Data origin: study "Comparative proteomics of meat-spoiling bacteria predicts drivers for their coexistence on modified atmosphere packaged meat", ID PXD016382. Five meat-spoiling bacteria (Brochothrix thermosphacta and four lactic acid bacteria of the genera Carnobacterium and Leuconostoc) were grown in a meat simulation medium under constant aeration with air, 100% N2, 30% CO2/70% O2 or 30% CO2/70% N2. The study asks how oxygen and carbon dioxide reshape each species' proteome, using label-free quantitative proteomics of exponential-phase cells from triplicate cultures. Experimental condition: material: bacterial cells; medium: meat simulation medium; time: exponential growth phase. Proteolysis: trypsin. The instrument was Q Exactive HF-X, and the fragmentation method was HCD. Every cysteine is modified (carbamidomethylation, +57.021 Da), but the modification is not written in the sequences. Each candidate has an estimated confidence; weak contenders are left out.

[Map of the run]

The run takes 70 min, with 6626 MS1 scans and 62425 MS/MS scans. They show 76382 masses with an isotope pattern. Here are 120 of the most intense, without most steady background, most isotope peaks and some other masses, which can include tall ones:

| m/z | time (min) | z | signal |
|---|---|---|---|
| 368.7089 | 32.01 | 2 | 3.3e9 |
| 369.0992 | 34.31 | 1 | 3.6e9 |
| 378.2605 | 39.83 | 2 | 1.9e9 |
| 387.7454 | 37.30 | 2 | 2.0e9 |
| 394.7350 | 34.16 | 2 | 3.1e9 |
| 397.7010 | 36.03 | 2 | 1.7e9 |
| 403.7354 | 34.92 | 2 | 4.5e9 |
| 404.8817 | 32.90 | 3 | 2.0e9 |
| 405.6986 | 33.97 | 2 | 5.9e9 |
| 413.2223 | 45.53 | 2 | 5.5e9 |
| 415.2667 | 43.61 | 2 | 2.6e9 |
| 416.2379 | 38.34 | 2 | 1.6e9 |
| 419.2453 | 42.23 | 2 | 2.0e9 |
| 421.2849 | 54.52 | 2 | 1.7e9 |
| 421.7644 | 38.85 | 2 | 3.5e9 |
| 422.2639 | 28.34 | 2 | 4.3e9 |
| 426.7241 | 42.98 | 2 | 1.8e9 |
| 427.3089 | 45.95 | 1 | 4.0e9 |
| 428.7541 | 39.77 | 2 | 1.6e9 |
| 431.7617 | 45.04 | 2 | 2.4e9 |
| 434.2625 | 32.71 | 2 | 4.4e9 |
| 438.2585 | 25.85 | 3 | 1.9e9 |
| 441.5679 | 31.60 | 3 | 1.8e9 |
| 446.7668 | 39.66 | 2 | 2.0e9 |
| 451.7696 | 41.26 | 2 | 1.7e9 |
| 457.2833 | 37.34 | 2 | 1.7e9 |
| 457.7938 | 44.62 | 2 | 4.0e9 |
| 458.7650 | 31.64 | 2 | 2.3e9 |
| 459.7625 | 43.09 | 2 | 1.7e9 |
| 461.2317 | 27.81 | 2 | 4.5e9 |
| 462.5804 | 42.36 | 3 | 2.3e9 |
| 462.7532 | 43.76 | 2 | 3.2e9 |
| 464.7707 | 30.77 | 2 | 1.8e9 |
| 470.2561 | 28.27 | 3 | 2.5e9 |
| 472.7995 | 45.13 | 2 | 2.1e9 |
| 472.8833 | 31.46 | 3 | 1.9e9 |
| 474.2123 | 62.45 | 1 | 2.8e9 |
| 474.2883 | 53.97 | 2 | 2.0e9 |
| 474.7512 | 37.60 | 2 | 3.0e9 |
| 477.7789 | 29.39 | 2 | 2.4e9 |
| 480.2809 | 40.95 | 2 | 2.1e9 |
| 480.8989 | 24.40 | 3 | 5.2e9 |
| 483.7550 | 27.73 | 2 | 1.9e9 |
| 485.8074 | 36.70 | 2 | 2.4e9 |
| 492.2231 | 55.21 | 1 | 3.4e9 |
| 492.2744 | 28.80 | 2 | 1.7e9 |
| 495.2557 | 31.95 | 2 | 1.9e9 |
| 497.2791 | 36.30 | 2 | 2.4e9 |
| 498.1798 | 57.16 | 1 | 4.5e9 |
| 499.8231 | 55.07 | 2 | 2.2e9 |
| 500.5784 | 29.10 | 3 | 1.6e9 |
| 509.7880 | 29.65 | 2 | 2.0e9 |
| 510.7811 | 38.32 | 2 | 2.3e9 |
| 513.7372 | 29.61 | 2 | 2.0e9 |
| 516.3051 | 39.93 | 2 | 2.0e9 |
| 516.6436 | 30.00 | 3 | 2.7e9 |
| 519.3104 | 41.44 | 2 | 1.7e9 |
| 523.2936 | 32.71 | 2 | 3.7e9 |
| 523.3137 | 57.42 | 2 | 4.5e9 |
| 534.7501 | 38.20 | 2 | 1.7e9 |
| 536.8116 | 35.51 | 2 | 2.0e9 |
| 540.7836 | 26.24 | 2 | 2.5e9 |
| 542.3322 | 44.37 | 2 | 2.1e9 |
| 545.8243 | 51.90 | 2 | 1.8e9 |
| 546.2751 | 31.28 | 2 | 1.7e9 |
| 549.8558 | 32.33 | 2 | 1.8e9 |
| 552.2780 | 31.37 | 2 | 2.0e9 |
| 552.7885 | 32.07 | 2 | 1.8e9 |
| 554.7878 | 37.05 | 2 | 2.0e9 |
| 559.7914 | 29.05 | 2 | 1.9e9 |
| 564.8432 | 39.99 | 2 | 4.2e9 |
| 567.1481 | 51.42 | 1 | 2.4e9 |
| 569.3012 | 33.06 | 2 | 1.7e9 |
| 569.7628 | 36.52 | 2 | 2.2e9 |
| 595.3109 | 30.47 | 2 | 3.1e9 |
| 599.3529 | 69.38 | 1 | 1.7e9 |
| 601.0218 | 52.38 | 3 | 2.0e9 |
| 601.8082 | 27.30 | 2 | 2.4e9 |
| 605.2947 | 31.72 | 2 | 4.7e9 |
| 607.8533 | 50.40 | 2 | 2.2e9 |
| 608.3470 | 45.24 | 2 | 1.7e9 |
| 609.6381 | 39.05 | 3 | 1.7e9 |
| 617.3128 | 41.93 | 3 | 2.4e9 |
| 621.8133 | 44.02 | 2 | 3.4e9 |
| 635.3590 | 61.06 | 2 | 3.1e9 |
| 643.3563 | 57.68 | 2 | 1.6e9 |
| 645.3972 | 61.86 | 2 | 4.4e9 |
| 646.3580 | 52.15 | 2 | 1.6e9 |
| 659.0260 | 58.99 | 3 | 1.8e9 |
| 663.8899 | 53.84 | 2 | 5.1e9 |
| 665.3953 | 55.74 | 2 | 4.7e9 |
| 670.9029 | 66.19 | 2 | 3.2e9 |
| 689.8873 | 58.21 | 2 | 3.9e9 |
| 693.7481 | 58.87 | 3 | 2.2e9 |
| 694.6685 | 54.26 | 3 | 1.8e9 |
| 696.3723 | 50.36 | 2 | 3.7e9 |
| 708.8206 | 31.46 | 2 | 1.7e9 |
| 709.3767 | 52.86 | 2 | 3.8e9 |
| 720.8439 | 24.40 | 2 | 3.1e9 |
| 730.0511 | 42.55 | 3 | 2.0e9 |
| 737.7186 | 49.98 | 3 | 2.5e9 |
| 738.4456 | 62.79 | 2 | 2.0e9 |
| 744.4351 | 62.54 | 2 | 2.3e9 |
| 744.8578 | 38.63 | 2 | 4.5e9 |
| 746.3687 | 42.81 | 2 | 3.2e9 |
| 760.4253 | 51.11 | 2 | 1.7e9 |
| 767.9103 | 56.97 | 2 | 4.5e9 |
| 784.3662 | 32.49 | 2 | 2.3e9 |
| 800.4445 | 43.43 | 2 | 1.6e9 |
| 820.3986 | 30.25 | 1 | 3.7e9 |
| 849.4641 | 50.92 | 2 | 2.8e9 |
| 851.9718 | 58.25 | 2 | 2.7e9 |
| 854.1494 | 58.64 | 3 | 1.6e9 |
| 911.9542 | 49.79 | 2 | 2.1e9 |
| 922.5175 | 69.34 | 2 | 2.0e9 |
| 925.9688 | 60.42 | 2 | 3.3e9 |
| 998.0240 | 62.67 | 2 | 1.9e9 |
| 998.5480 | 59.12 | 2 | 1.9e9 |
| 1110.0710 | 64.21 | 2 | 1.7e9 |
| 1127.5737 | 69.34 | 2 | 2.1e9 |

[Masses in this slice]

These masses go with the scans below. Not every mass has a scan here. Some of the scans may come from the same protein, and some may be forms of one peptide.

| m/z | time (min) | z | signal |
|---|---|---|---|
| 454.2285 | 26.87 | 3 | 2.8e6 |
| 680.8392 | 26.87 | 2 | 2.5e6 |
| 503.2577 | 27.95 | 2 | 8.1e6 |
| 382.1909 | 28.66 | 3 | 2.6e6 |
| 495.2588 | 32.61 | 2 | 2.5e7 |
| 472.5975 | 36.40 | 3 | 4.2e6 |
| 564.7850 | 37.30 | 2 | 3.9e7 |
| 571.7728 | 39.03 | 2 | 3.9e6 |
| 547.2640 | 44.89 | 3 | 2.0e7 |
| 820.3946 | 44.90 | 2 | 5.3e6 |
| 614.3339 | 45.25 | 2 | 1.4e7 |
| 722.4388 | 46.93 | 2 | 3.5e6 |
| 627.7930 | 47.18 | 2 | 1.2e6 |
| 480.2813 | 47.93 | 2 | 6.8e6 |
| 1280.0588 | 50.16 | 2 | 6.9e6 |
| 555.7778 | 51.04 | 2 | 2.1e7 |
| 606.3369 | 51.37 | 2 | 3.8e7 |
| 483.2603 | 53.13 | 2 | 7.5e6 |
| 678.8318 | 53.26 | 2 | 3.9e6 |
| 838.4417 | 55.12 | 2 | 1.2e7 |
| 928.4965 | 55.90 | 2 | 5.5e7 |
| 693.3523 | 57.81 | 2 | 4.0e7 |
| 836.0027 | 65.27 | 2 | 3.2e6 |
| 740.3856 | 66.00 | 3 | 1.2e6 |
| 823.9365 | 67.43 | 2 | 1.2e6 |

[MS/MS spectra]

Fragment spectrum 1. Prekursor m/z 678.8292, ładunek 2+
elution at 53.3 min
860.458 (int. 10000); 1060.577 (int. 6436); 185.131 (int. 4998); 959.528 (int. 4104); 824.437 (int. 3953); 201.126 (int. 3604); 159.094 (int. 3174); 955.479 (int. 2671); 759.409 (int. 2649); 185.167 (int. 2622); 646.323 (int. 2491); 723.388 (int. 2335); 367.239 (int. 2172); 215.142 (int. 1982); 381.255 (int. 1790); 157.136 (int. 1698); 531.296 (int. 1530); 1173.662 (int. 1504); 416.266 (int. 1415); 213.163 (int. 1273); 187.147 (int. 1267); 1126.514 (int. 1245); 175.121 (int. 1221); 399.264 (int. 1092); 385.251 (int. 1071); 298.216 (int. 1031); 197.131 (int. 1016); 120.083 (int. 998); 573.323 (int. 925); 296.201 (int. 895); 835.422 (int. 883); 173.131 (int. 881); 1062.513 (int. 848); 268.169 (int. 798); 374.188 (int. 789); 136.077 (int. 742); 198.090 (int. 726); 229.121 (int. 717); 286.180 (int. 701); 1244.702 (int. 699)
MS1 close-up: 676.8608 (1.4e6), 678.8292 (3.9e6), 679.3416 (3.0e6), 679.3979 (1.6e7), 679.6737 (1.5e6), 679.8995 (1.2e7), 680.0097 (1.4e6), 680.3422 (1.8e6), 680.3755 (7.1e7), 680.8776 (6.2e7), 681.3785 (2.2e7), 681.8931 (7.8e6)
Possible identities: {"GSAWMTGGSIFSR": 0.90}
Source protein: Polysaccharide biosynthesis protein (RAK27_15435, A0AAW9JU13)
Labelled peaks: 120.08 is F immonium; 159.09 is W immonium; 175.12 is y1; 198.09 is b3-H2O; 723.39 is y7; 824.44 is y8; 955.48 is y9

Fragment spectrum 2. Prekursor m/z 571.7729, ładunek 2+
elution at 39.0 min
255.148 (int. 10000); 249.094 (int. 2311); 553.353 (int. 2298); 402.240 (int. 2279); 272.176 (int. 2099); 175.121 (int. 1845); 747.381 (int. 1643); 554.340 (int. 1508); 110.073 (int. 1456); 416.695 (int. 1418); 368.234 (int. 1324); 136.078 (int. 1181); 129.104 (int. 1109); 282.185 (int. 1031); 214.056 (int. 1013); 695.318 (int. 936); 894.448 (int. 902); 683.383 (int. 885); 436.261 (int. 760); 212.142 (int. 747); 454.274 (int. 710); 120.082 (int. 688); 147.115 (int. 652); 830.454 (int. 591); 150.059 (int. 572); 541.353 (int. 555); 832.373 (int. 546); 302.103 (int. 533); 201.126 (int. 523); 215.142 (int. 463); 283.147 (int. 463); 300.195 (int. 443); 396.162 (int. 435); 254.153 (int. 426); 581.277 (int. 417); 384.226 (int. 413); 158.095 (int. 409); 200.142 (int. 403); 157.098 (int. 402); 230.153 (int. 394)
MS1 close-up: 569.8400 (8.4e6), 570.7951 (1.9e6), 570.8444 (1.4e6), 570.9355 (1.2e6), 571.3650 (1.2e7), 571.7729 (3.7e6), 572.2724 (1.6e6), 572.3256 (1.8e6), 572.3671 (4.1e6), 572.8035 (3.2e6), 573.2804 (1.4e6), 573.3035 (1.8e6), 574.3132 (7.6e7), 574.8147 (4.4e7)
Possible identities: {"TM[Oxidation]FPLGGM[Oxidation]EK": 0.90}
Source protein: tRNA-specific 2-thiouridylase MnmA (mnmA, A0AAW9K9J1)
Labelled peaks: 120.08 is F immonium; 129.10 is y1-H2O; 147.12 is y1; 249.09 is b2; 396.16 is b3; 683.38 is y7-CH4SO; 747.38 is y7; 830.45 is y8-CH4SO; 894.45 is y8

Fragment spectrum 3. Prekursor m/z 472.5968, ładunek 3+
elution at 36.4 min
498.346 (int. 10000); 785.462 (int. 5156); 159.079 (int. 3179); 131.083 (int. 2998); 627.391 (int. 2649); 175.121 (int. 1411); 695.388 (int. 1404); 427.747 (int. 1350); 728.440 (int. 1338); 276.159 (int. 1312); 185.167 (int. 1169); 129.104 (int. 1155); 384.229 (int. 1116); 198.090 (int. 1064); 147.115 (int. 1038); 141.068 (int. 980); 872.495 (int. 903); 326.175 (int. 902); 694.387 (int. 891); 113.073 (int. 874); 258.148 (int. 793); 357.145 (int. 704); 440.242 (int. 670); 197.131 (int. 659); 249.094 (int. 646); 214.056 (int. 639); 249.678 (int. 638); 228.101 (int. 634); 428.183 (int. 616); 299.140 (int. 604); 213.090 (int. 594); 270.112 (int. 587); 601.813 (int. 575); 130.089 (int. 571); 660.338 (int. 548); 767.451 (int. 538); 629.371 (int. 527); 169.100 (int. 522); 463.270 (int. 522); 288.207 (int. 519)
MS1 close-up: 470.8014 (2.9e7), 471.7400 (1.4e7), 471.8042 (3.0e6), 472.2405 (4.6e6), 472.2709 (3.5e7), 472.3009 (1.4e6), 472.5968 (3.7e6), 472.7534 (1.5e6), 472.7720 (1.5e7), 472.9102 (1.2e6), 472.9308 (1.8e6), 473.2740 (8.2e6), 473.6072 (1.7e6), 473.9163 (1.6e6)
Possible identities: {"LVQDEIRGDEIK as its M+1 isotope": 0.50}
Source protein: PTS lactose/cellobiose transporter subunit IIA (RAK27_02170, A0AAW9JPG8), if the peptide is right
Labelled peaks: 130.09 is y1-NH3; 147.12 is y1; 185.17 is a2; 427.75 is b7++; 601.81 is y10++

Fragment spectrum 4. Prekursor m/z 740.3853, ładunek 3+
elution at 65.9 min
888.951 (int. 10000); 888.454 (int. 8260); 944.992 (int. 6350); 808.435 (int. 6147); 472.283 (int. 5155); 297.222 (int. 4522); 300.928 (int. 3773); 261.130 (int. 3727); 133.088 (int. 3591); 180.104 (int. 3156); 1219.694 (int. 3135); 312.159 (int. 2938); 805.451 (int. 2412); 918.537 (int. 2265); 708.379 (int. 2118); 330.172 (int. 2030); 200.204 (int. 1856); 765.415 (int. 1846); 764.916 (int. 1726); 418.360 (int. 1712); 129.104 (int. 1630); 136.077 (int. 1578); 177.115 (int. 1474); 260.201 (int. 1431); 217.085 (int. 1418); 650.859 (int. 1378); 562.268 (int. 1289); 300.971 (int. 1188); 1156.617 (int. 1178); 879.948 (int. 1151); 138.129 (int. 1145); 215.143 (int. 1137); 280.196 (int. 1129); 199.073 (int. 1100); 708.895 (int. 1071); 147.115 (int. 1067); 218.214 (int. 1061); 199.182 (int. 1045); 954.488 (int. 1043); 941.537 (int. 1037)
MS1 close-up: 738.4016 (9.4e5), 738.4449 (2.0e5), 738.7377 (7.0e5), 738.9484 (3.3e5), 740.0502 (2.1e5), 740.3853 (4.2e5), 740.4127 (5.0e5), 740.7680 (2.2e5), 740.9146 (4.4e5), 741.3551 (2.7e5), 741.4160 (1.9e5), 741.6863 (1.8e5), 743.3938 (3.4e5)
Possible identities: {"ESIICSLDEAVAALRGEAGTR as its M+1 isotope": 0.90}
Source protein: Carbamate kinase (arcC, A0AAW9K080)
Labelled peaks: 199.07 is b2-H2O; 217.09 is b2; 312.16 is b3-H2O; 330.17 is b3; 650.86 is y13++; 708.38 is y14++; 764.92 is y15++; 765.42 is y15++ M+1; 808.44 is y16++; 879.95 is y17-NH3++; 888.45 is y17++; 888.95 is y17++ M+1; 944.99 is y18++

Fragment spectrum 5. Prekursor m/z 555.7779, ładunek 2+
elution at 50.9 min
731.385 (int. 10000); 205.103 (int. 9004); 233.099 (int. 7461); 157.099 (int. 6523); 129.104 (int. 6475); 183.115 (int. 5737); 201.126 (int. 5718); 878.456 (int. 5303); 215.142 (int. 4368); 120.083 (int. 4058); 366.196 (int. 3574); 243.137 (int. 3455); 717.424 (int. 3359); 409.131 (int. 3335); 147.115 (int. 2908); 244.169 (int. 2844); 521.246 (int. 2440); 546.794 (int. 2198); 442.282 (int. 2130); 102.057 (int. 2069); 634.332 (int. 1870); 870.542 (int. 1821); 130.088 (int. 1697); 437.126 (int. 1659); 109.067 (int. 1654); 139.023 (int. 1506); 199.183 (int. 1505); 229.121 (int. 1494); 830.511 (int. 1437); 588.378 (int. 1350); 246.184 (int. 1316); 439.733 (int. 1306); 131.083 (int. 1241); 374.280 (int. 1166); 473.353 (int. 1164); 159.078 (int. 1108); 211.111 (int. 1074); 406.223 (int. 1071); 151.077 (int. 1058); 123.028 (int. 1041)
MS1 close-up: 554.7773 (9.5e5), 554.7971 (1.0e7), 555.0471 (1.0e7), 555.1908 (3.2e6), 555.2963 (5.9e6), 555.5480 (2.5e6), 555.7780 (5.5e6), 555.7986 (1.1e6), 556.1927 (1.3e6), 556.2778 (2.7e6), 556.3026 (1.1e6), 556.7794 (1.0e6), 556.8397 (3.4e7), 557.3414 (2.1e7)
Possible identities: {"TMFPLGGMEK": 0.99}
Source protein: tRNA-specific 2-thiouridylase MnmA (mnmA, A0AAW9K9J1)
Labelled peaks: 102.06 is E immonium; 120.08 is F immonium; 129.10 is y1-H2O; 130.09 is y1-NH3; 147.12 is y1; 205.10 is a2; 233.10 is b2; 366.20 is y7++; 439.73 is y8++; 521.25 is y5; 634.33 is y6; 731.39 is y7; 878.46 is y8

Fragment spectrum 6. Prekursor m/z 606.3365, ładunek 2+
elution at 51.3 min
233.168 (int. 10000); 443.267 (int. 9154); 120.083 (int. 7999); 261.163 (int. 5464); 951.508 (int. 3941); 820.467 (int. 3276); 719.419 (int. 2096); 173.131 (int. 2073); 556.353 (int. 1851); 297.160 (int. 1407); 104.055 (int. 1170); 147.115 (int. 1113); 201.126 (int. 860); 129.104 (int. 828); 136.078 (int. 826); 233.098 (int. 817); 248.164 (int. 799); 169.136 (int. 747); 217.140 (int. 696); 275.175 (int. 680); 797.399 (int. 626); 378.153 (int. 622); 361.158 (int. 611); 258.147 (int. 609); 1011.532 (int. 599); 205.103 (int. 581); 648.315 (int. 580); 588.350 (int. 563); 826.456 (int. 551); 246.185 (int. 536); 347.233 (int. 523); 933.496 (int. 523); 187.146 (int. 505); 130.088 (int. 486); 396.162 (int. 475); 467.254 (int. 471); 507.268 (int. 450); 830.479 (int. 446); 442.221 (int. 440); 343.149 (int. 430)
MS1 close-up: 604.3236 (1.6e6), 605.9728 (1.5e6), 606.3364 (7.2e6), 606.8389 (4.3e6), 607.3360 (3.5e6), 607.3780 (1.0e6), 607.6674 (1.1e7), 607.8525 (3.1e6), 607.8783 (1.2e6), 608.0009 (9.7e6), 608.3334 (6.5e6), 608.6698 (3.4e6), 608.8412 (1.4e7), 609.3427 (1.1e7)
Possible identities: {"FLMTYLPAQK": 0.99}
Source protein: tRNA-specific 2-thiouridylase MnmA (mnmA, A0AAW9K9J1)
Labelled peaks: 104.06 is M immonium; 120.08 is F immonium; 129.10 is y1-H2O; 130.09 is y1-NH3; 136.08 is Y immonium; 147.12 is y1; 205.10 is int MT-CO; 233.10 is int MT; 233.17 is a2; 258.15 is y2-NH3; 261.16 is b2; 275.18 is y2; 297.16 is int PAQ; 378.15 is int MTY-H2O; 396.16 is int MTY; 443.27 is y4; 467.25 is y8-H2O++; 556.35 is y5; 719.42 is y6; 820.47 is y7; 933.50 is y8-H2O; 951.51 is y8

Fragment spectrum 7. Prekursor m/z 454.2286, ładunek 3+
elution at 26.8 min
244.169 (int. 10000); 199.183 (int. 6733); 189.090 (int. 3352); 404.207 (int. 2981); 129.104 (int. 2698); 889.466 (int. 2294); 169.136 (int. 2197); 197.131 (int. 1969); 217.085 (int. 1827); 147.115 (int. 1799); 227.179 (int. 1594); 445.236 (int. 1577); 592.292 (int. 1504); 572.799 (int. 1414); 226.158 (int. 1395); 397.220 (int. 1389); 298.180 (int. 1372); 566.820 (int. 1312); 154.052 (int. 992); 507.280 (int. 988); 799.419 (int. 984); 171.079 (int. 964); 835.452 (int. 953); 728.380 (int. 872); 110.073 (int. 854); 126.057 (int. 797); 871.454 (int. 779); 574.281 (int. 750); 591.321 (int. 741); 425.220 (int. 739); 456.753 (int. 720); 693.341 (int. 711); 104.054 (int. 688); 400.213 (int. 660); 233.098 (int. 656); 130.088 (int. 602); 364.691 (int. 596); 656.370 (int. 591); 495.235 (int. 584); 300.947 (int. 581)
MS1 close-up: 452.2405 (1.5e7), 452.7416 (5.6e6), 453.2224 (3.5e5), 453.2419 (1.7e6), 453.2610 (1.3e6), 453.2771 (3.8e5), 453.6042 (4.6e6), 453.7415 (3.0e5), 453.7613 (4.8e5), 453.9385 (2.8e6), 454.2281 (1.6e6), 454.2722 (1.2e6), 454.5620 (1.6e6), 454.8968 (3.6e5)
Possible identities: {"SEMTLAHNTQTK": 0.99}
Source protein: PTS lactose/cellobiose transporter subunit IIA (RAK27_02170, A0AAW9JPG8)
Labelled peaks: 104.05 is M immonium; 110.07 is H immonium; 129.10 is y1-H2O; 130.09 is y1-NH3; 147.12 is y1; 189.09 is a2; 217.09 is b2; 364.69 is y6++; 400.21 is y7++; 425.22 is y11+++; 456.75 is y8++; 507.28 is y9++; 572.80 is y10++; 591.32 is y5; 728.38 is y6; 799.42 is y7

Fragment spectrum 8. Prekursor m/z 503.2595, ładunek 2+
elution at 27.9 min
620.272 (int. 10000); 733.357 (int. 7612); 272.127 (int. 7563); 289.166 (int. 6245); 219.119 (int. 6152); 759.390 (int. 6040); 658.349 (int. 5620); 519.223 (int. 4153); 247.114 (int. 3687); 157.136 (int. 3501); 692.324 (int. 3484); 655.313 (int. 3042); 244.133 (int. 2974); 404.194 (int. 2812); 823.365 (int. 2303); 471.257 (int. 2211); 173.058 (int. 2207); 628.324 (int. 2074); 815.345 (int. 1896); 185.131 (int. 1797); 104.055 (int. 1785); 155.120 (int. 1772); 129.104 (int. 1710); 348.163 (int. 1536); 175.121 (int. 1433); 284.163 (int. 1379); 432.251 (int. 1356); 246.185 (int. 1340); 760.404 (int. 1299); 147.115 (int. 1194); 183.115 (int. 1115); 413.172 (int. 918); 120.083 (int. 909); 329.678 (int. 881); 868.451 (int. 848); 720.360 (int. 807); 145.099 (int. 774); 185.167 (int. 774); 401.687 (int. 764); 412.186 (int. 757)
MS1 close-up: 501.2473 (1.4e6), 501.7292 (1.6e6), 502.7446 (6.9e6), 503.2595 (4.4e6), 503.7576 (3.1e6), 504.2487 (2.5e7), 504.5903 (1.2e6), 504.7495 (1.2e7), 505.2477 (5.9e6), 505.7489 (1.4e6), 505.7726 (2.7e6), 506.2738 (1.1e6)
Possible identities: {"M[Oxidation]VTPEGEVK": 0.90}
Source protein: tRNA-specific 2-thiouridylase MnmA (mnmA, A0AAW9K9J1)
Labelled peaks: 104.06 is M immonium; 129.10 is y1-H2O; 147.12 is y1; 183.12 is b2-CH4SO; 219.12 is a2; 246.19 is y2; 247.11 is b2; 284.16 is b3-CH4SO; 329.68 is y6++; 348.16 is b3; 413.17 is int PEGE; 432.25 is y4; 471.26 is p-CH4SO++; 658.35 is y6

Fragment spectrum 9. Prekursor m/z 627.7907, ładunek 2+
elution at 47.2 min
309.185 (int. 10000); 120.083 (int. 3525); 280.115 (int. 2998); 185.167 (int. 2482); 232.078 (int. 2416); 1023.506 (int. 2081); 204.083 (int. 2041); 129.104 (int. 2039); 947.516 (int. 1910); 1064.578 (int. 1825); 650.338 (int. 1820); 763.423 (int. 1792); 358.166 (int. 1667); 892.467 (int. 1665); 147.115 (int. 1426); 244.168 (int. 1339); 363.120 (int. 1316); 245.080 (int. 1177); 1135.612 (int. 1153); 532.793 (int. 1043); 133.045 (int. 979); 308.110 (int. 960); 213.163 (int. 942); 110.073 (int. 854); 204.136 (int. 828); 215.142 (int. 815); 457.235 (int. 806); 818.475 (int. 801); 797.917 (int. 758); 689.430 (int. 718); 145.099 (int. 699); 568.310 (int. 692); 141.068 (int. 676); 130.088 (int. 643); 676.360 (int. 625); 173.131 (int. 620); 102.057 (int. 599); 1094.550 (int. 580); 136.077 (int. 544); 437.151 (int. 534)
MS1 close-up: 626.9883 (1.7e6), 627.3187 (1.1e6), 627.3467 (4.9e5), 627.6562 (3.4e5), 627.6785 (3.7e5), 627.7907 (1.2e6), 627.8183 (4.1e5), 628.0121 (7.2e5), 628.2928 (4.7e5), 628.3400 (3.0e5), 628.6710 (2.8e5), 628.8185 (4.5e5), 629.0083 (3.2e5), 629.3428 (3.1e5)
Possible identities: {"CAMELSSMGIR": 0.99}
Source protein: Aspartate--ammonia ligase (asnA, A0AAW9JTR1)
Labelled peaks: 102.06 is E immonium; 133.05 is a1; 204.08 is a2; 232.08 is b2; 363.12 is b3; 650.34 is y6; 763.42 is y7; 892.47 is y8; 1023.51 is y9; 1094.55 is y10

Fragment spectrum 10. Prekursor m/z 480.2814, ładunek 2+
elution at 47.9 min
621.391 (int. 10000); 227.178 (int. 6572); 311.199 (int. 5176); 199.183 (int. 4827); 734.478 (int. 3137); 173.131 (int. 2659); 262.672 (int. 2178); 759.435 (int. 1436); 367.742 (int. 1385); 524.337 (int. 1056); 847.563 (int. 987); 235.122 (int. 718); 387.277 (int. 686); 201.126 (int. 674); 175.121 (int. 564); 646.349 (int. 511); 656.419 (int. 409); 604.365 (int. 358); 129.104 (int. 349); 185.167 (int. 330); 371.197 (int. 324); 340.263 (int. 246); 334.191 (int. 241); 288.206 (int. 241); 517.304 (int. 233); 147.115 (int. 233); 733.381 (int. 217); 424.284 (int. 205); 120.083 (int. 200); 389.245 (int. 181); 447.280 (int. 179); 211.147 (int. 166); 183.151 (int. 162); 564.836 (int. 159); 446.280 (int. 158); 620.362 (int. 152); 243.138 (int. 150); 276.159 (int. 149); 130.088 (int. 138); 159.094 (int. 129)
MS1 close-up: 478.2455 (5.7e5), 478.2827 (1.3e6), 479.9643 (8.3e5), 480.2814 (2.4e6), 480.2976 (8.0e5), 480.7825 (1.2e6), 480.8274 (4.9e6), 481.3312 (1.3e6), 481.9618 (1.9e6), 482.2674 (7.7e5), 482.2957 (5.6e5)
Possible identities: {"SLLEQLEK": 0.90}
Source protein: Aspartate--ammonia ligase (asnA, A0AAW9JTR1)
Labelled peaks: 129.10 is y1-H2O; 130.09 is y1-NH3; 147.12 is y1; 173.13 is a2; 201.13 is b2; 276.16 is y2; 389.25 is y3; 517.30 is y4; 646.35 is y5; 759.44 is y6

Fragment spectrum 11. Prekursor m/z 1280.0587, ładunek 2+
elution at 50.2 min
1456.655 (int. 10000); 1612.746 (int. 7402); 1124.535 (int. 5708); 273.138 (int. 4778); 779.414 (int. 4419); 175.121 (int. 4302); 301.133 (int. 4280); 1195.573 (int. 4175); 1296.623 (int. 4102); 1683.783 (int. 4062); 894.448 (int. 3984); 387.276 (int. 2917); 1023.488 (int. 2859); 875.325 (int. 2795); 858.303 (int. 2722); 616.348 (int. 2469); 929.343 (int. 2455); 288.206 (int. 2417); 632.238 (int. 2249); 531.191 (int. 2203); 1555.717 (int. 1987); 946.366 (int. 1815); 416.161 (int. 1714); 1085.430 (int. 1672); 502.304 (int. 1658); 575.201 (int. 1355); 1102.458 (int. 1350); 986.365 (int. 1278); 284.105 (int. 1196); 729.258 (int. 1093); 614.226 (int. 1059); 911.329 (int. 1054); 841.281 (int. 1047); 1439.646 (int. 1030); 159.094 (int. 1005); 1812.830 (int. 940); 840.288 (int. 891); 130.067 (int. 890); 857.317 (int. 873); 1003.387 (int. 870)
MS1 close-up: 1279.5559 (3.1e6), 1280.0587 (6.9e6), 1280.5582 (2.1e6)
Possible identities: {"NWDDTNEAGVCTATEDYNDVIR as its M+1 isotope": 0.99}
Source protein: tRNA-specific 2-thiouridylase MnmA (mnmA, A0AAW9K9J1)
Labelled peaks: 159.09 is W immonium; 175.12 is y1; 273.14 is a2; 284.11 is b2-NH3; 288.21 is y2; 301.13 is b2; 387.28 is y3; 416.16 is b3; 502.30 is y4; 531.19 is b4; 614.23 is b5-H2O; 616.35 is y5; 632.24 is b5; 729.26 is b6-NH3; 779.41 is y6; 857.32 is b7-H2O; 858.30 is b7-NH3; 875.33 is b7; 894.45 is y7; 929.34 is b8-NH3; 946.37 is b8; 986.37 is b9-NH3; 1003.39 is b9; 1023.49 is y8; 1085.43 is b10-NH3; 1102.46 is b10; 1124.54 is y9; 1195.57 is y10; 1296.62 is y11; 1456.66 is y12; 1555.72 is y13; 1612.75 is y14; 1683.78 is y15; 1812.83 is y16

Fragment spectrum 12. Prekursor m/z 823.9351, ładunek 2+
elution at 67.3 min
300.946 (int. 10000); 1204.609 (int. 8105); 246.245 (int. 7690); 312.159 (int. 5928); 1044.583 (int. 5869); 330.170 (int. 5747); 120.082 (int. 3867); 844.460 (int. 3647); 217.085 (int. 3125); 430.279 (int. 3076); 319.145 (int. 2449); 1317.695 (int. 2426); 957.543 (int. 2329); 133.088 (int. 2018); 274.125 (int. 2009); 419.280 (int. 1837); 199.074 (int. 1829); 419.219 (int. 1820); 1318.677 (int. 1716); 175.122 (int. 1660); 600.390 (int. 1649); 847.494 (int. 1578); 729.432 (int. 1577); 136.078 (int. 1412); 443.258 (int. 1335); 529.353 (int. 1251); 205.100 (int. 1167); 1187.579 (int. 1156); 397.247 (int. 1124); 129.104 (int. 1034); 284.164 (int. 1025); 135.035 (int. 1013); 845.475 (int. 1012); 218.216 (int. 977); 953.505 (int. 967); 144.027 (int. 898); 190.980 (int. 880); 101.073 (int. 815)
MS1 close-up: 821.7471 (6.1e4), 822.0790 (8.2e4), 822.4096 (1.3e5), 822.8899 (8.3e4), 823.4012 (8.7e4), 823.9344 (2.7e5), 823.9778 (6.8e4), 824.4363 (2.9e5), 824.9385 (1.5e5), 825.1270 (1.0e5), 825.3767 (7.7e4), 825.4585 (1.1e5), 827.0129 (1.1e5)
Possible identities: {"ESIICSLDEAVAALR": 0.99}
Source protein: Carbamate kinase (arcC, A0AAW9K080)
Labelled peaks: 175.12 is y1; 199.07 is b2-H2O; 217.09 is b2; 274.13 is int IC; 312.16 is b3-H2O; 330.17 is b3; 430.28 is y4; 443.26 is b4; 529.35 is y5; 600.39 is y6; 729.43 is y7; 844.46 is y8; 957.54 is y9; 1044.58 is y10; 1187.58 is y11-NH3; 1204.61 is y11; 1317.70 is y12

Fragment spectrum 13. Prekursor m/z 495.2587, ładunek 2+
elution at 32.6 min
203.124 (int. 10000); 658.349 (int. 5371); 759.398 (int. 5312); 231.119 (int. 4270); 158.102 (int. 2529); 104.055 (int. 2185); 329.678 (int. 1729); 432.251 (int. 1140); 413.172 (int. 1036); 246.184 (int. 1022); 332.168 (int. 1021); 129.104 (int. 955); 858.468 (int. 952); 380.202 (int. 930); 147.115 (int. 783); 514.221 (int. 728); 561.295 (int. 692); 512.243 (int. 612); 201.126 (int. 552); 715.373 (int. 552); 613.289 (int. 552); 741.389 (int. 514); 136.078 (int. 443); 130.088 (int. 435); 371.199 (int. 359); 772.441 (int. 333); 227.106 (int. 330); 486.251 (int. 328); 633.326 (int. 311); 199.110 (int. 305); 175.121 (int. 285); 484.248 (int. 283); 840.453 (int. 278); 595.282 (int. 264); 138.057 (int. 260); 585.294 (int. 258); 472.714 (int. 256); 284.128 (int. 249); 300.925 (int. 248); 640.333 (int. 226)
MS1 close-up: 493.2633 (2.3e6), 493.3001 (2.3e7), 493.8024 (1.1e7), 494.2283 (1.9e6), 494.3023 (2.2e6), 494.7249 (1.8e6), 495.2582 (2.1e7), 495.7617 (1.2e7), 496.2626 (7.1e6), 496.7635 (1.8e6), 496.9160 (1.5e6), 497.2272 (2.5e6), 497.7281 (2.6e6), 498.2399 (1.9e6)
Relative to scan 8, the neutral mass is about 16.00 Da lighter. Recurring here: scan 8's y1, y2, y4, y6 and y6++. Shifted by that mass: that scan's b2 to 231.12, b3 to 332.17.
Possible identities: {"MVTPEGEVK": 0.99}
Source protein: tRNA-specific 2-thiouridylase MnmA (mnmA, A0AAW9K9J1)
Labelled peaks: 104.06 is M immonium; 129.10 is y1-H2O; 130.09 is y1-NH3; 147.12 is y1; 199.11 is int TP; 201.13 is int VT; 203.12 is a2; 227.11 is int PE; 231.12 is b2; 246.18 is y2; 284.13 is int PEG; 329.68 is y6++; 332.17 is b3; 371.20 is y7-H2O++; 380.20 is y7++; 413.17 is int PEGE; 432.25 is y4; 486.25 is p-H2O++; 512.24 is int PEGEV; 561.30 is y5; 640.33 is y6-H2O; 658.35 is y6; 741.39 is y7-H2O; 759.40 is y7; 840.45 is y8-H2O; 858.47 is y8

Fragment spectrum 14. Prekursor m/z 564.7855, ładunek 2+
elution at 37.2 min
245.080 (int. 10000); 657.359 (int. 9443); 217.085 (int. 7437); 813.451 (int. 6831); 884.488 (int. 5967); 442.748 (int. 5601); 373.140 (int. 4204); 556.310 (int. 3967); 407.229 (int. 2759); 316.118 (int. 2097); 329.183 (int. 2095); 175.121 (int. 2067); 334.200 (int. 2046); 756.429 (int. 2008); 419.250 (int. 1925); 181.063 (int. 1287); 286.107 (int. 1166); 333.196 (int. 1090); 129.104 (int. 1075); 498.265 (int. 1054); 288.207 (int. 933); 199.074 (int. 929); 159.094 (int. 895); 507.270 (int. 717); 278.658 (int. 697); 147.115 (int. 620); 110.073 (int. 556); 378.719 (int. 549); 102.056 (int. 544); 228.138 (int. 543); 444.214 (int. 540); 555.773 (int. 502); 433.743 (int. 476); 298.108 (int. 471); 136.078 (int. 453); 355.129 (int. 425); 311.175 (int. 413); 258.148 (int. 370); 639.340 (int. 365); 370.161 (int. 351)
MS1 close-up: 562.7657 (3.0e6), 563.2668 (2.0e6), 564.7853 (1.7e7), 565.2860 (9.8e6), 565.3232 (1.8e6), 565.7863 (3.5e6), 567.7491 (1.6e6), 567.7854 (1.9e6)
Possible identities: {"DEAGVTHMLR": 0.99}
Source protein: tRNA-specific 2-thiouridylase MnmA (mnmA, A0AAW9K9J1)
Labelled peaks: 102.06 is E immonium; 110.07 is H immonium; 175.12 is y1; 217.09 is a2; 228.14 is int AGV; 245.08 is b2; 258.15 is int GVT; 288.21 is y2; 298.11 is b3-H2O; 316.12 is b3; 329.18 is y5++; 355.13 is b4-H2O; 370.16 is int THM; 373.14 is b4; 378.72 is y6++; 407.23 is y7++; 419.25 is y3; 433.74 is y8-H2O++; 442.75 is y8++; 498.27 is y9-H2O++; 507.27 is y9++; 556.31 is y4; 657.36 is y5; 756.43 is y6; 813.45 is y7; 884.49 is y8

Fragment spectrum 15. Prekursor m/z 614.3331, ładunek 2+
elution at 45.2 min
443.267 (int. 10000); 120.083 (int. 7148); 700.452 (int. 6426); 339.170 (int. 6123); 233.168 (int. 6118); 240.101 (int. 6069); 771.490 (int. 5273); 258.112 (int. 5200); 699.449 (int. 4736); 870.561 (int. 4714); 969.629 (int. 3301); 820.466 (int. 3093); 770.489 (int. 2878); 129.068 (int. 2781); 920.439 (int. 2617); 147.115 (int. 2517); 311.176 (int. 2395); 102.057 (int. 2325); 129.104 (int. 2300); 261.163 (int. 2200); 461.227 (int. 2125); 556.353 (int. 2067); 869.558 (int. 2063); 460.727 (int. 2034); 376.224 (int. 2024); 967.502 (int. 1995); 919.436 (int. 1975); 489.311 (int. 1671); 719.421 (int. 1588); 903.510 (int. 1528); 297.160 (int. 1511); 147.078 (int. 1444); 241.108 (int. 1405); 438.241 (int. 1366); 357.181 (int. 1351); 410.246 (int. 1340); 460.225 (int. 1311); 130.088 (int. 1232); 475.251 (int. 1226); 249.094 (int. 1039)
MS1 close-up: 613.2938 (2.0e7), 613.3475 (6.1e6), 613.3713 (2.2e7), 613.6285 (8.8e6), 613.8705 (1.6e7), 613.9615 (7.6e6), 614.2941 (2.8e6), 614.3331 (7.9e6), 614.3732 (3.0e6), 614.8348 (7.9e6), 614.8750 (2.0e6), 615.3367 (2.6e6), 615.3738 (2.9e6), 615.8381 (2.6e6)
Against scan 6, the neutral mass is about 15.99 Da heavier. Recurring here: scan 6's b2, y1, y4, y5, y6 and y7. Shifted by that mass: that scan's y8 to 967.50.
Possible identities: {"FLM[Oxidation]TYLPAQK": 0.99}
Source protein: tRNA-specific 2-thiouridylase MnmA (mnmA, A0AAW9K9J1)
Labelled peaks: 120.08 is F immonium; 129.10 is y1-H2O; 130.09 is y1-NH3; 147.12 is y1; 233.17 is a2; 261.16 is b2; 297.16 is int PAQ; 410.25 is int LPAQ; 443.27 is y4; 475.25 is y8-H2O++; 556.35 is y5; 719.42 is y6; 820.47 is y7; 903.51 is y8-CH4SO; 967.50 is y8
Another precursor seems to contribute: EQVVAPIIGATK, charge 2, m/z 613.37; its peaks: 258.11 is b2; 357.18 is b3; 376.22 is y4; 489.31 is y5; 699.45 is y7; 770.49 is y8; 869.56 is y9

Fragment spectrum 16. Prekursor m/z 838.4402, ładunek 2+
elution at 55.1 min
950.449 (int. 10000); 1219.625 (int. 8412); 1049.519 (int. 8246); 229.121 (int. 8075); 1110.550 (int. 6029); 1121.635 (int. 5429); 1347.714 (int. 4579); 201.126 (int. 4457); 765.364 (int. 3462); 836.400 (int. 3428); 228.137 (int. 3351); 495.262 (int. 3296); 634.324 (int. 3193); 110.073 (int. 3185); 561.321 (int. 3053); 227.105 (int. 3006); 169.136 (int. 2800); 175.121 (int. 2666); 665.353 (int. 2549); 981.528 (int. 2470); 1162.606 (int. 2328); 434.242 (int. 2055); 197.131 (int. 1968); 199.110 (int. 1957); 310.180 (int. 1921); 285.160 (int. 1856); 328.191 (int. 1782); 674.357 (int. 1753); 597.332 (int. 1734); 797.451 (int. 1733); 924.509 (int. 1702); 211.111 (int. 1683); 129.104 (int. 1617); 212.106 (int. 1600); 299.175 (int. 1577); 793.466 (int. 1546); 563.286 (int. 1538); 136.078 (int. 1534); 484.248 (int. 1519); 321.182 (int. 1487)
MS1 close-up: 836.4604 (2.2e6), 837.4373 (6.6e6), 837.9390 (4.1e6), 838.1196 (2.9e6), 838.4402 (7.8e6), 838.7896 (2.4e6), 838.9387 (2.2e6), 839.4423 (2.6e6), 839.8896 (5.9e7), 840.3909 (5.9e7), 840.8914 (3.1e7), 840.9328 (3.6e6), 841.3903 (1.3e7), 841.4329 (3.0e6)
Possible identities: {"EVVQGLVNAMAETASR as its M+1 isotope": 0.99}
Source protein: Aspartate--ammonia ligase (asnA, A0AAW9JTR1)
Labelled peaks: 175.12 is y1; 201.13 is a2; 211.11 is b2-H2O; 228.14 is int VQ; 229.12 is b2; 285.16 is int VQG; 299.18 is int QGL; 310.18 is b3-H2O; 328.19 is b3; 434.24 is y4; 495.26 is b5-H2O; 563.29 is y5; 634.32 is y6; 765.36 is y7; 836.40 is y8; 950.45 is y9; 1049.52 is y10; 1162.61 is y11; 1219.63 is y12

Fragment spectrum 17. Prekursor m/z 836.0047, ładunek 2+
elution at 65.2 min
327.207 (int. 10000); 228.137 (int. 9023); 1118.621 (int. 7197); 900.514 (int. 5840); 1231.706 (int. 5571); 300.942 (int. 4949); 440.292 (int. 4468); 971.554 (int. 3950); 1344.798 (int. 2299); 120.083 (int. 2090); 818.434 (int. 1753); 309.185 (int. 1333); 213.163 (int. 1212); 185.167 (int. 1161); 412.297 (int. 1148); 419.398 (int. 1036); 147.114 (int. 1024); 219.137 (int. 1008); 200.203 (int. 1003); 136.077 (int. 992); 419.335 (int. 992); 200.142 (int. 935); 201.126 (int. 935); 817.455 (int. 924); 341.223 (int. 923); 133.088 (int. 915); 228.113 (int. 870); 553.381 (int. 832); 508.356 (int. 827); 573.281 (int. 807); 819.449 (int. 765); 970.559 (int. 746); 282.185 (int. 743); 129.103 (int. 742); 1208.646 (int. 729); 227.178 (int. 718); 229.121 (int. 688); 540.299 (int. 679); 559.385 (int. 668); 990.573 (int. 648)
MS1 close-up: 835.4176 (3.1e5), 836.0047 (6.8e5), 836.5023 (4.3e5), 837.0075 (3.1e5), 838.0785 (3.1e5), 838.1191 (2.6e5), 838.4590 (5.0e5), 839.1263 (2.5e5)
Possible identities: {"LNVILFAPEDLSLVK": 0.99}
Source protein: DNA replication and repair protein RecF (recF, A0A2R8A4S7)
Labelled peaks: 120.08 is F immonium; 129.10 is y1-H2O; 147.11 is y1; 185.17 is int VI-CO; 200.14 is a2; 201.13 is int LS; 213.16 is int VI; 227.18 is int IL; 228.14 is b2; 229.12 is int DL; 327.21 is b3; 412.30 is a4; 440.29 is b4; 553.38 is b5; 559.39 is y5; 900.51 is y8; 971.55 is y9; 1118.62 is y10; 1231.71 is y11; 1344.80 is y12

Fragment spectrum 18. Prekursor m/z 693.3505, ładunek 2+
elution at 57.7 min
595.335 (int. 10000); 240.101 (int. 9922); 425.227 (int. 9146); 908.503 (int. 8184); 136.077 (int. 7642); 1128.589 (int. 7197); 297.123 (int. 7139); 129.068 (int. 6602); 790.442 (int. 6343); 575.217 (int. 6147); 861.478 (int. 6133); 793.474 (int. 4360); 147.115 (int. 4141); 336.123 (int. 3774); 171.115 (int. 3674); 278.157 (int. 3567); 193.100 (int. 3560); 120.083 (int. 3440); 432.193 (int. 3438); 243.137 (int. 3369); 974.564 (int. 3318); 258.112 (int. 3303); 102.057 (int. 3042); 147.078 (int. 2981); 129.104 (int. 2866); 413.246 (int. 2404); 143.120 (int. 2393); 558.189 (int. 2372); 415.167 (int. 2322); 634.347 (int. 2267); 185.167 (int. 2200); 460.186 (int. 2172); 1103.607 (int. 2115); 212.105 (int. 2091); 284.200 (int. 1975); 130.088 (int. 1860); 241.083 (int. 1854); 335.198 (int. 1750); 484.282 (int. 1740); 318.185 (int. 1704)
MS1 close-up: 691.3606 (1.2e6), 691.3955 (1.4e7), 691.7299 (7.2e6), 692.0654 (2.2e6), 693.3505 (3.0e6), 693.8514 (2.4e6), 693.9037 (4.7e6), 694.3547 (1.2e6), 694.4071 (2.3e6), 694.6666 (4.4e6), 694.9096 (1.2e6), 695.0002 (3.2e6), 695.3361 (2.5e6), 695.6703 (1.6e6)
Possible identities: {"EQGYDVVGIFMK": 0.99}
Source protein: tRNA-specific 2-thiouridylase MnmA (mnmA, A0AAW9K9J1)
Labelled peaks: 102.06 is a1; 120.08 is F immonium; 129.10 is y1-H2O; 130.09 is y1-NH3; 136.08 is Y immonium; 147.12 is y1; 240.10 is b2-H2O; 241.08 is b2-NH3; 258.11 is b2; 278.16 is y2; 297.12 is b3-H2O; 318.19 is int GIF; 336.12 is int GYD; 425.23 is y3; 460.19 is b4-H2O; 575.22 is b5-H2O; 595.34 is y5; 793.47 is y7; 908.50 is y8; 1128.59 is y10
Another precursor seems to contribute: AVLELAGVADITSK, charge 2, m/z 693.91; its peaks: 171.12 is b2; 284.20 is b3; 335.20 is y3; 413.25 is b4; 634.35 is y6; 790.44 is y8; 861.48 is y9; 974.56 is y10; 1103.61 is y11

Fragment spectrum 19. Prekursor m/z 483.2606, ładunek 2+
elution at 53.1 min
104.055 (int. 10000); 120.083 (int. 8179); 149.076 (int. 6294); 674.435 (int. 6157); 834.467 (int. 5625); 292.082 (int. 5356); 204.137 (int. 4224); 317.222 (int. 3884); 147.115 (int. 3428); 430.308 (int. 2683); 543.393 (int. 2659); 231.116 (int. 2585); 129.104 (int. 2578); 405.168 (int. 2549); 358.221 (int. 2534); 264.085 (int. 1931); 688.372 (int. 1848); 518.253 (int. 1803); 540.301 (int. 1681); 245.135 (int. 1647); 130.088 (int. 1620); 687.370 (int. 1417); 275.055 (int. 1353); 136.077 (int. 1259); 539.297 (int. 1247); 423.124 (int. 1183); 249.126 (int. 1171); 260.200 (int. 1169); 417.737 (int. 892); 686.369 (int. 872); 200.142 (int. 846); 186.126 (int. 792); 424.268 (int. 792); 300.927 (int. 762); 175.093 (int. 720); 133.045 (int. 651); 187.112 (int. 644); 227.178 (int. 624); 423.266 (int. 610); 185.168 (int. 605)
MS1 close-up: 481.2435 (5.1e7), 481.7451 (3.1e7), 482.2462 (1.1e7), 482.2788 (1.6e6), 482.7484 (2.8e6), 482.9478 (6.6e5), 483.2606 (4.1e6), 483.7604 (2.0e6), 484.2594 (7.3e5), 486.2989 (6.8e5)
Possible identities: {"MCMLLLGK": 0.99}
Source protein: Aspartate--ammonia ligase (asnA, A0AAW9JTR1)
Labelled peaks: 104.06 is M immonium; 129.10 is y1-H2O; 130.09 is y1-NH3; 133.05 is C(cam) immonium; 147.12 is y1; 186.13 is y2-H2O; 187.11 is y2-NH3; 204.14 is y2; 227.18 is int LL; 245.14 is int ML; 264.09 is a2; 292.08 is b2; 317.22 is y3; 358.22 is int MLL; 405.17 is int CML; 417.74 is y7++; 423.12 is b3; 430.31 is y4; 518.25 is int CMLL; 543.39 is y5; 674.44 is y6; 834.47 is y7

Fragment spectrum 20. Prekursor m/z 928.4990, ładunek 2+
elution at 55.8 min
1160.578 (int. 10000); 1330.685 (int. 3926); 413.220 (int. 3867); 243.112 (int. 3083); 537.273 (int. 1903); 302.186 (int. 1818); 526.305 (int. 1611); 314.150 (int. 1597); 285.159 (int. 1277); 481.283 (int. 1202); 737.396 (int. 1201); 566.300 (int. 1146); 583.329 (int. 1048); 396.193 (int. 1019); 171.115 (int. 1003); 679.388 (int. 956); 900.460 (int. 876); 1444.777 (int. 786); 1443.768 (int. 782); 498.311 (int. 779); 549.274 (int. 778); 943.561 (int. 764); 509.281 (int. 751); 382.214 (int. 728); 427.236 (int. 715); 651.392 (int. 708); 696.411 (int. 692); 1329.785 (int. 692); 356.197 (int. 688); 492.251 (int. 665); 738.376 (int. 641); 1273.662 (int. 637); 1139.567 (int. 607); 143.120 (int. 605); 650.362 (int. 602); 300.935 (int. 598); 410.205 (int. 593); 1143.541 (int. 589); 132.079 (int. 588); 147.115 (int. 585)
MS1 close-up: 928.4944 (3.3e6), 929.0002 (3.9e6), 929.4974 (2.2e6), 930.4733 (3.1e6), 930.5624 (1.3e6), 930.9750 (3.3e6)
Possible identities: {"VANQIGIPYYSINFEK": 0.99}
Source protein: tRNA-specific 2-thiouridylase MnmA (mnmA, A0AAW9K9J1)
Labelled peaks: 143.12 is a2; 147.12 is y1; 171.12 is b2; 243.11 is int NQ; 285.16 is b3; 314.15 is int ANQ; 356.20 is int NQI; 396.19 is b4-NH3; 413.22 is b4; 427.24 is int ANQI; 498.31 is a5; 509.28 is b5-NH3; 526.31 is b5; 537.27 is y4; 566.30 is b6-NH3; 583.33 is b6; 650.36 is y5; 679.39 is b7-NH3; 696.41 is b7; 737.40 is y6; 900.46 is y7; 1143.54 is y9-NH3; 1160.58 is y9; 1273.66 is y10; 1330.69 is y11; 1443.77 is y12; 1444.78 is y12 M+1

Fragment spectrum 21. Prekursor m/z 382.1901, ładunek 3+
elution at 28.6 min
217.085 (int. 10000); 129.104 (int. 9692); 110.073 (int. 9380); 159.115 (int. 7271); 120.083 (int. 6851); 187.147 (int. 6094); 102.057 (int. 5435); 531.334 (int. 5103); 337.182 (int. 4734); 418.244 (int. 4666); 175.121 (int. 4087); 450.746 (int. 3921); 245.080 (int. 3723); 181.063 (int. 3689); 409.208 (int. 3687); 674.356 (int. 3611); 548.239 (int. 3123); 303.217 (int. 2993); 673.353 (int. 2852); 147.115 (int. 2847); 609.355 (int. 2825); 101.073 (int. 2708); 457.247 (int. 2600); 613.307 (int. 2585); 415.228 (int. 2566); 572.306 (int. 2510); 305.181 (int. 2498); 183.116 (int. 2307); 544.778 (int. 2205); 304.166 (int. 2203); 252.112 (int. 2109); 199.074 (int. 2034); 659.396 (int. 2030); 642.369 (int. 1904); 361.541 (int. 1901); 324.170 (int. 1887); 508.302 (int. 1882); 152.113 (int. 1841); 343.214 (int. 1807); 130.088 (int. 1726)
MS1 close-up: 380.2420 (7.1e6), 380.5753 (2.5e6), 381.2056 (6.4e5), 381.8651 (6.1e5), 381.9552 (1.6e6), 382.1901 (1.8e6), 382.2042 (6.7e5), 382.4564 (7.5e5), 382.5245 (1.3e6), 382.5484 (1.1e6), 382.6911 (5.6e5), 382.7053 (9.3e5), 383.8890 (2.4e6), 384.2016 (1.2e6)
Compared with scan 14, the neutral mass is about 15.99 Da heavier. The peaks in common include scan 14's b2 and y1. Shifted by that mass, divided by the ion's charge: that scan's y4 to 572.31, y5 to 673.35, y5++ to 337.18, y7++ to 415.23, y8++ to 450.75.
Possible identities: {"DEAGVTHM[Oxidation]LR": 0.99}
Source protein: tRNA-specific 2-thiouridylase MnmA (mnmA, A0AAW9K9J1)
Labelled peaks: 102.06 is E immonium; 110.07 is H immonium; 175.12 is y1; 217.09 is a2; 245.08 is b2; 305.18 is y5-CH4SO++; 337.18 is y5++; 415.23 is y7++; 450.75 is y8++; 572.31 is y4; 609.36 is y5-CH4SO; 673.35 is y5

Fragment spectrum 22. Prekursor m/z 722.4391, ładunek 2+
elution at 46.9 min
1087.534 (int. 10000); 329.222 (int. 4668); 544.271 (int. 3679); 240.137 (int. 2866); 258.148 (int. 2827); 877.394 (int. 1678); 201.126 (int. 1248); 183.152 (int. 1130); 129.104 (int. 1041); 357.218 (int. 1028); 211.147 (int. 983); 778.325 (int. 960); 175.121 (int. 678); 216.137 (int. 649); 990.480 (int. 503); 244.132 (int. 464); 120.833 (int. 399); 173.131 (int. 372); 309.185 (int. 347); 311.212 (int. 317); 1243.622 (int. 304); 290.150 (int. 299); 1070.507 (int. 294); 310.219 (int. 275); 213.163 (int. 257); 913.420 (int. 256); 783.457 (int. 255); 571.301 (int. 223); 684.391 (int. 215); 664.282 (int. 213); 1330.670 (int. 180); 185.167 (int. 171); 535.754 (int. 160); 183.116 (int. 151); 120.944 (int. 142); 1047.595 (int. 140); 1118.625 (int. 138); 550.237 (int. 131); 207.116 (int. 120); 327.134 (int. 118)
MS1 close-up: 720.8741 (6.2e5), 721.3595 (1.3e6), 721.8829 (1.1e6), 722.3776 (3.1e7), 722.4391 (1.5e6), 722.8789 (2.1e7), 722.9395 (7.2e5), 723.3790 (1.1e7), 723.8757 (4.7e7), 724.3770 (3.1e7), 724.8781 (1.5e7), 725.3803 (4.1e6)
Possible identities: {"IVIATTNTTAVLAR": 0.90}
Source protein: Polysaccharide biosynthesis protein (RAK27_15435, A0AAW9JU13)
Labelled peaks: 175.12 is y1; 185.17 is a2; 213.16 is b2; 357.22 is y7-H2O++; 1047.60 is y10; 1118.63 is y11

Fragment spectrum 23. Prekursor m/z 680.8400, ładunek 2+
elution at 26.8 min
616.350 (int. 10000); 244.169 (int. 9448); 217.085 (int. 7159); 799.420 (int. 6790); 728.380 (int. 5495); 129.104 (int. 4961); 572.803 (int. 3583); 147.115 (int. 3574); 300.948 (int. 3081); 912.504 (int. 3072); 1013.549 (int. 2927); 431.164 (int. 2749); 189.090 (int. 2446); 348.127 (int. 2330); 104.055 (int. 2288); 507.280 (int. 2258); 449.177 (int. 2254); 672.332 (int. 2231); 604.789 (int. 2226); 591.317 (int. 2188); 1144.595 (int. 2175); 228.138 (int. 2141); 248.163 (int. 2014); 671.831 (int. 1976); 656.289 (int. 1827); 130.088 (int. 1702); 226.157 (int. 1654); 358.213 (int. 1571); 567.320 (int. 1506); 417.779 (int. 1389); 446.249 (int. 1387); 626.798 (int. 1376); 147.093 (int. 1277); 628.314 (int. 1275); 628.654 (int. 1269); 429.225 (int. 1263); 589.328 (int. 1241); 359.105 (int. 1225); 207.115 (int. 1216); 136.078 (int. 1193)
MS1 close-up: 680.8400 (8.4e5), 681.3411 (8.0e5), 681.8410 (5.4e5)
The same neutral mass as scan 7, in a different charge state and at about the same time. The peaks in common include that scan's b2, y1, y5, y6, y7, y9++ and y10++.
Possible identities: {"SEMTLAHNTQTK": 0.99}
Source protein: PTS lactose/cellobiose transporter subunit IIA (RAK27_02170, A0AAW9JPG8)
Labelled peaks: 104.06 is M immonium; 129.10 is y1-H2O; 130.09 is y1-NH3; 147.12 is y1; 189.09 is a2; 217.09 is b2; 248.16 is y2; 348.13 is b3; 358.21 is y3-H2O; 431.16 is b4-H2O; 449.18 is b4; 507.28 is y9++; 572.80 is y10++; 591.32 is y5; 628.31 is y11-H2O++; 671.83 is p-H2O++; 672.33 is p-NH3++; 728.38 is y6; 799.42 is y7; 912.50 is y8; 1013.55 is y9; 1144.60 is y10

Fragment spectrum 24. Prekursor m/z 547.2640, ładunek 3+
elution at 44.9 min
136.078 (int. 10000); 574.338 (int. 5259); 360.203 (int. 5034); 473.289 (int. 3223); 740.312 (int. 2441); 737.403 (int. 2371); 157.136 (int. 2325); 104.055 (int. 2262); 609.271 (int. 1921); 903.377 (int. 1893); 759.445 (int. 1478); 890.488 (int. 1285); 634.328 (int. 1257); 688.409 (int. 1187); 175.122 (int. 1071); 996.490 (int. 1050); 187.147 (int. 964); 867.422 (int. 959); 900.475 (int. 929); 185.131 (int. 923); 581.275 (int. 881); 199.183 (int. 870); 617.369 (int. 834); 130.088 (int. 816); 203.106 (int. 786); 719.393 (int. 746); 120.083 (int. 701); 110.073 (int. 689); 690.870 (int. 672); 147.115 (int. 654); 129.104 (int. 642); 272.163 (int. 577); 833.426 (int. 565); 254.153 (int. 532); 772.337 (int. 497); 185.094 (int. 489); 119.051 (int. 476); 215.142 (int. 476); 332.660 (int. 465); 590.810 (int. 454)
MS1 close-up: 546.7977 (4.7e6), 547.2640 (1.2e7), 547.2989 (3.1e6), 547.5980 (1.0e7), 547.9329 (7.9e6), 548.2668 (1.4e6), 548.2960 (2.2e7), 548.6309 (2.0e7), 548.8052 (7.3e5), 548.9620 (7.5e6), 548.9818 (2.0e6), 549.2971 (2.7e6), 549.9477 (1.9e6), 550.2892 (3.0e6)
Possible identities: {"GEHDGLMYYTIGQR": 0.99}
Source protein: tRNA-specific 2-thiouridylase MnmA (mnmA, A0AAW9K9J1)
Labelled peaks: 104.06 is M immonium; 110.07 is H immonium; 136.08 is Y immonium; 175.12 is y1; 187.15 is int TI-CO; 215.14 is int TI; 254.15 is int TIG-H2O; 272.16 is int TIG; 360.20 is y3; 473.29 is y4; 574.34 is y5; 581.28 is a6; 609.27 is b6; 719.39 is y6-H2O; 737.40 is y6; 740.31 is b7; 900.48 is y7; 903.38 is b8
Another precursor seems to contribute: TTMAASLELR, charge 2, m/z 546.80; its peaks: 203.11 is b2; 617.37 is y5; 688.41 is y6; 759.45 is y7; 890.49 is y8

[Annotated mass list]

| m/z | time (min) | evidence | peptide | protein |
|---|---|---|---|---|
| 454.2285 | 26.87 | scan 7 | SEMTLAHNTQTK | PTS lactose/cellobiose transporter subunit IIA (A0AAW9JPG8) |
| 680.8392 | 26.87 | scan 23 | SEMTLAHNTQTK | PTS lactose/cellobiose transporter subunit IIA (A0AAW9JPG8) |
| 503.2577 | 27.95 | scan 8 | M[Oxidation]VTPEGEVK | mnmA |
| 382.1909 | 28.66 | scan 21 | DEAGVTHM[Oxidation]LR | mnmA |
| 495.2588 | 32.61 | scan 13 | MVTPEGEVK | mnmA |
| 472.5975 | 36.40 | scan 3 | LVQDEIRGDEIK as its M+1 isotope (uncertain) | PTS lactose/cellobiose transporter subunit IIA (A0AAW9JPG8), if the peptide is right |
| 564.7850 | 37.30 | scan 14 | DEAGVTHMLR | mnmA |
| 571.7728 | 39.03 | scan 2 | TM[Oxidation]FPLGGM[Oxidation]EK | mnmA |
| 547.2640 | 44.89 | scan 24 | GEHDGLMYYTIGQR | mnmA |
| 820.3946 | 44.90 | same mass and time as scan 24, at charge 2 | GEHDGLMYYTIGQR | mnmA |
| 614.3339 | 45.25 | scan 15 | FLM[Oxidation]TYLPAQK | mnmA |
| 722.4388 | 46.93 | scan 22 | IVIATTNTTAVLAR | Polysaccharide biosynthesis protein (A0AAW9JU13) |
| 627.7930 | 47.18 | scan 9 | CAMELSSMGIR | asnA |
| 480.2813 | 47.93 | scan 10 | SLLEQLEK | asnA |
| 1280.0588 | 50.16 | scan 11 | NWDDTNEAGVCTATEDYNDVIR as its M+1 isotope | mnmA |
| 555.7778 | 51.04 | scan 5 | TMFPLGGMEK | mnmA |
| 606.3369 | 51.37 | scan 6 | FLMTYLPAQK | mnmA |
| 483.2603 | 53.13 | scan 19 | MCMLLLGK | asnA |
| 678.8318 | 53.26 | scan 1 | GSAWMTGGSIFSR | Polysaccharide biosynthesis protein (A0AAW9JU13) |
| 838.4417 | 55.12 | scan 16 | EVVQGLVNAMAETASR as its M+1 isotope | asnA |
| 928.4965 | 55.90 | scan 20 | VANQIGIPYYSINFEK | mnmA |
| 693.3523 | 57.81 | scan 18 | EQGYDVVGIFMK | mnmA |
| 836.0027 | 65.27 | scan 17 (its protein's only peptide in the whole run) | LNVILFAPEDLSLVK | recF (rests on one peptide) |
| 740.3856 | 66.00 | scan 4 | ESIICSLDEAVAALRGEAGTR as its M+1 isotope | arcC |
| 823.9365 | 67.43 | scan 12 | ESIICSLDEAVAALR | arcC |

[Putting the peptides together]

- Scans 1 and 22: 2 peptides of Polysaccharide biosynthesis protein (RAK27_15435, A0AAW9JU13). These scans cover residues 26-38 and 285-298 of its 552 residues.
- Scans 2, 5, 6, 8, 11, 13, 14, 15, 18, 20, 21 and 24: 8 peptides of tRNA-specific 2-thiouridylase MnmA (mnmA, A0AAW9K9J1). These scans cover residues 33-82, 140-149, 172-181, 215-224 and 227-249 of its 379 residues.
- Scans 4 and 12: 2 peptides of Carbamate kinase (arcC, A0AAW9K080). These scans cover residues 289-309 of its 313 residues.
- Scans 9, 10, 16 and 19: 4 peptides of Aspartate--ammonia ligase (asnA, A0AAW9JTR1). These scans cover residues 144-159, 246-256, 261-268 and 301-308 of its 334 residues.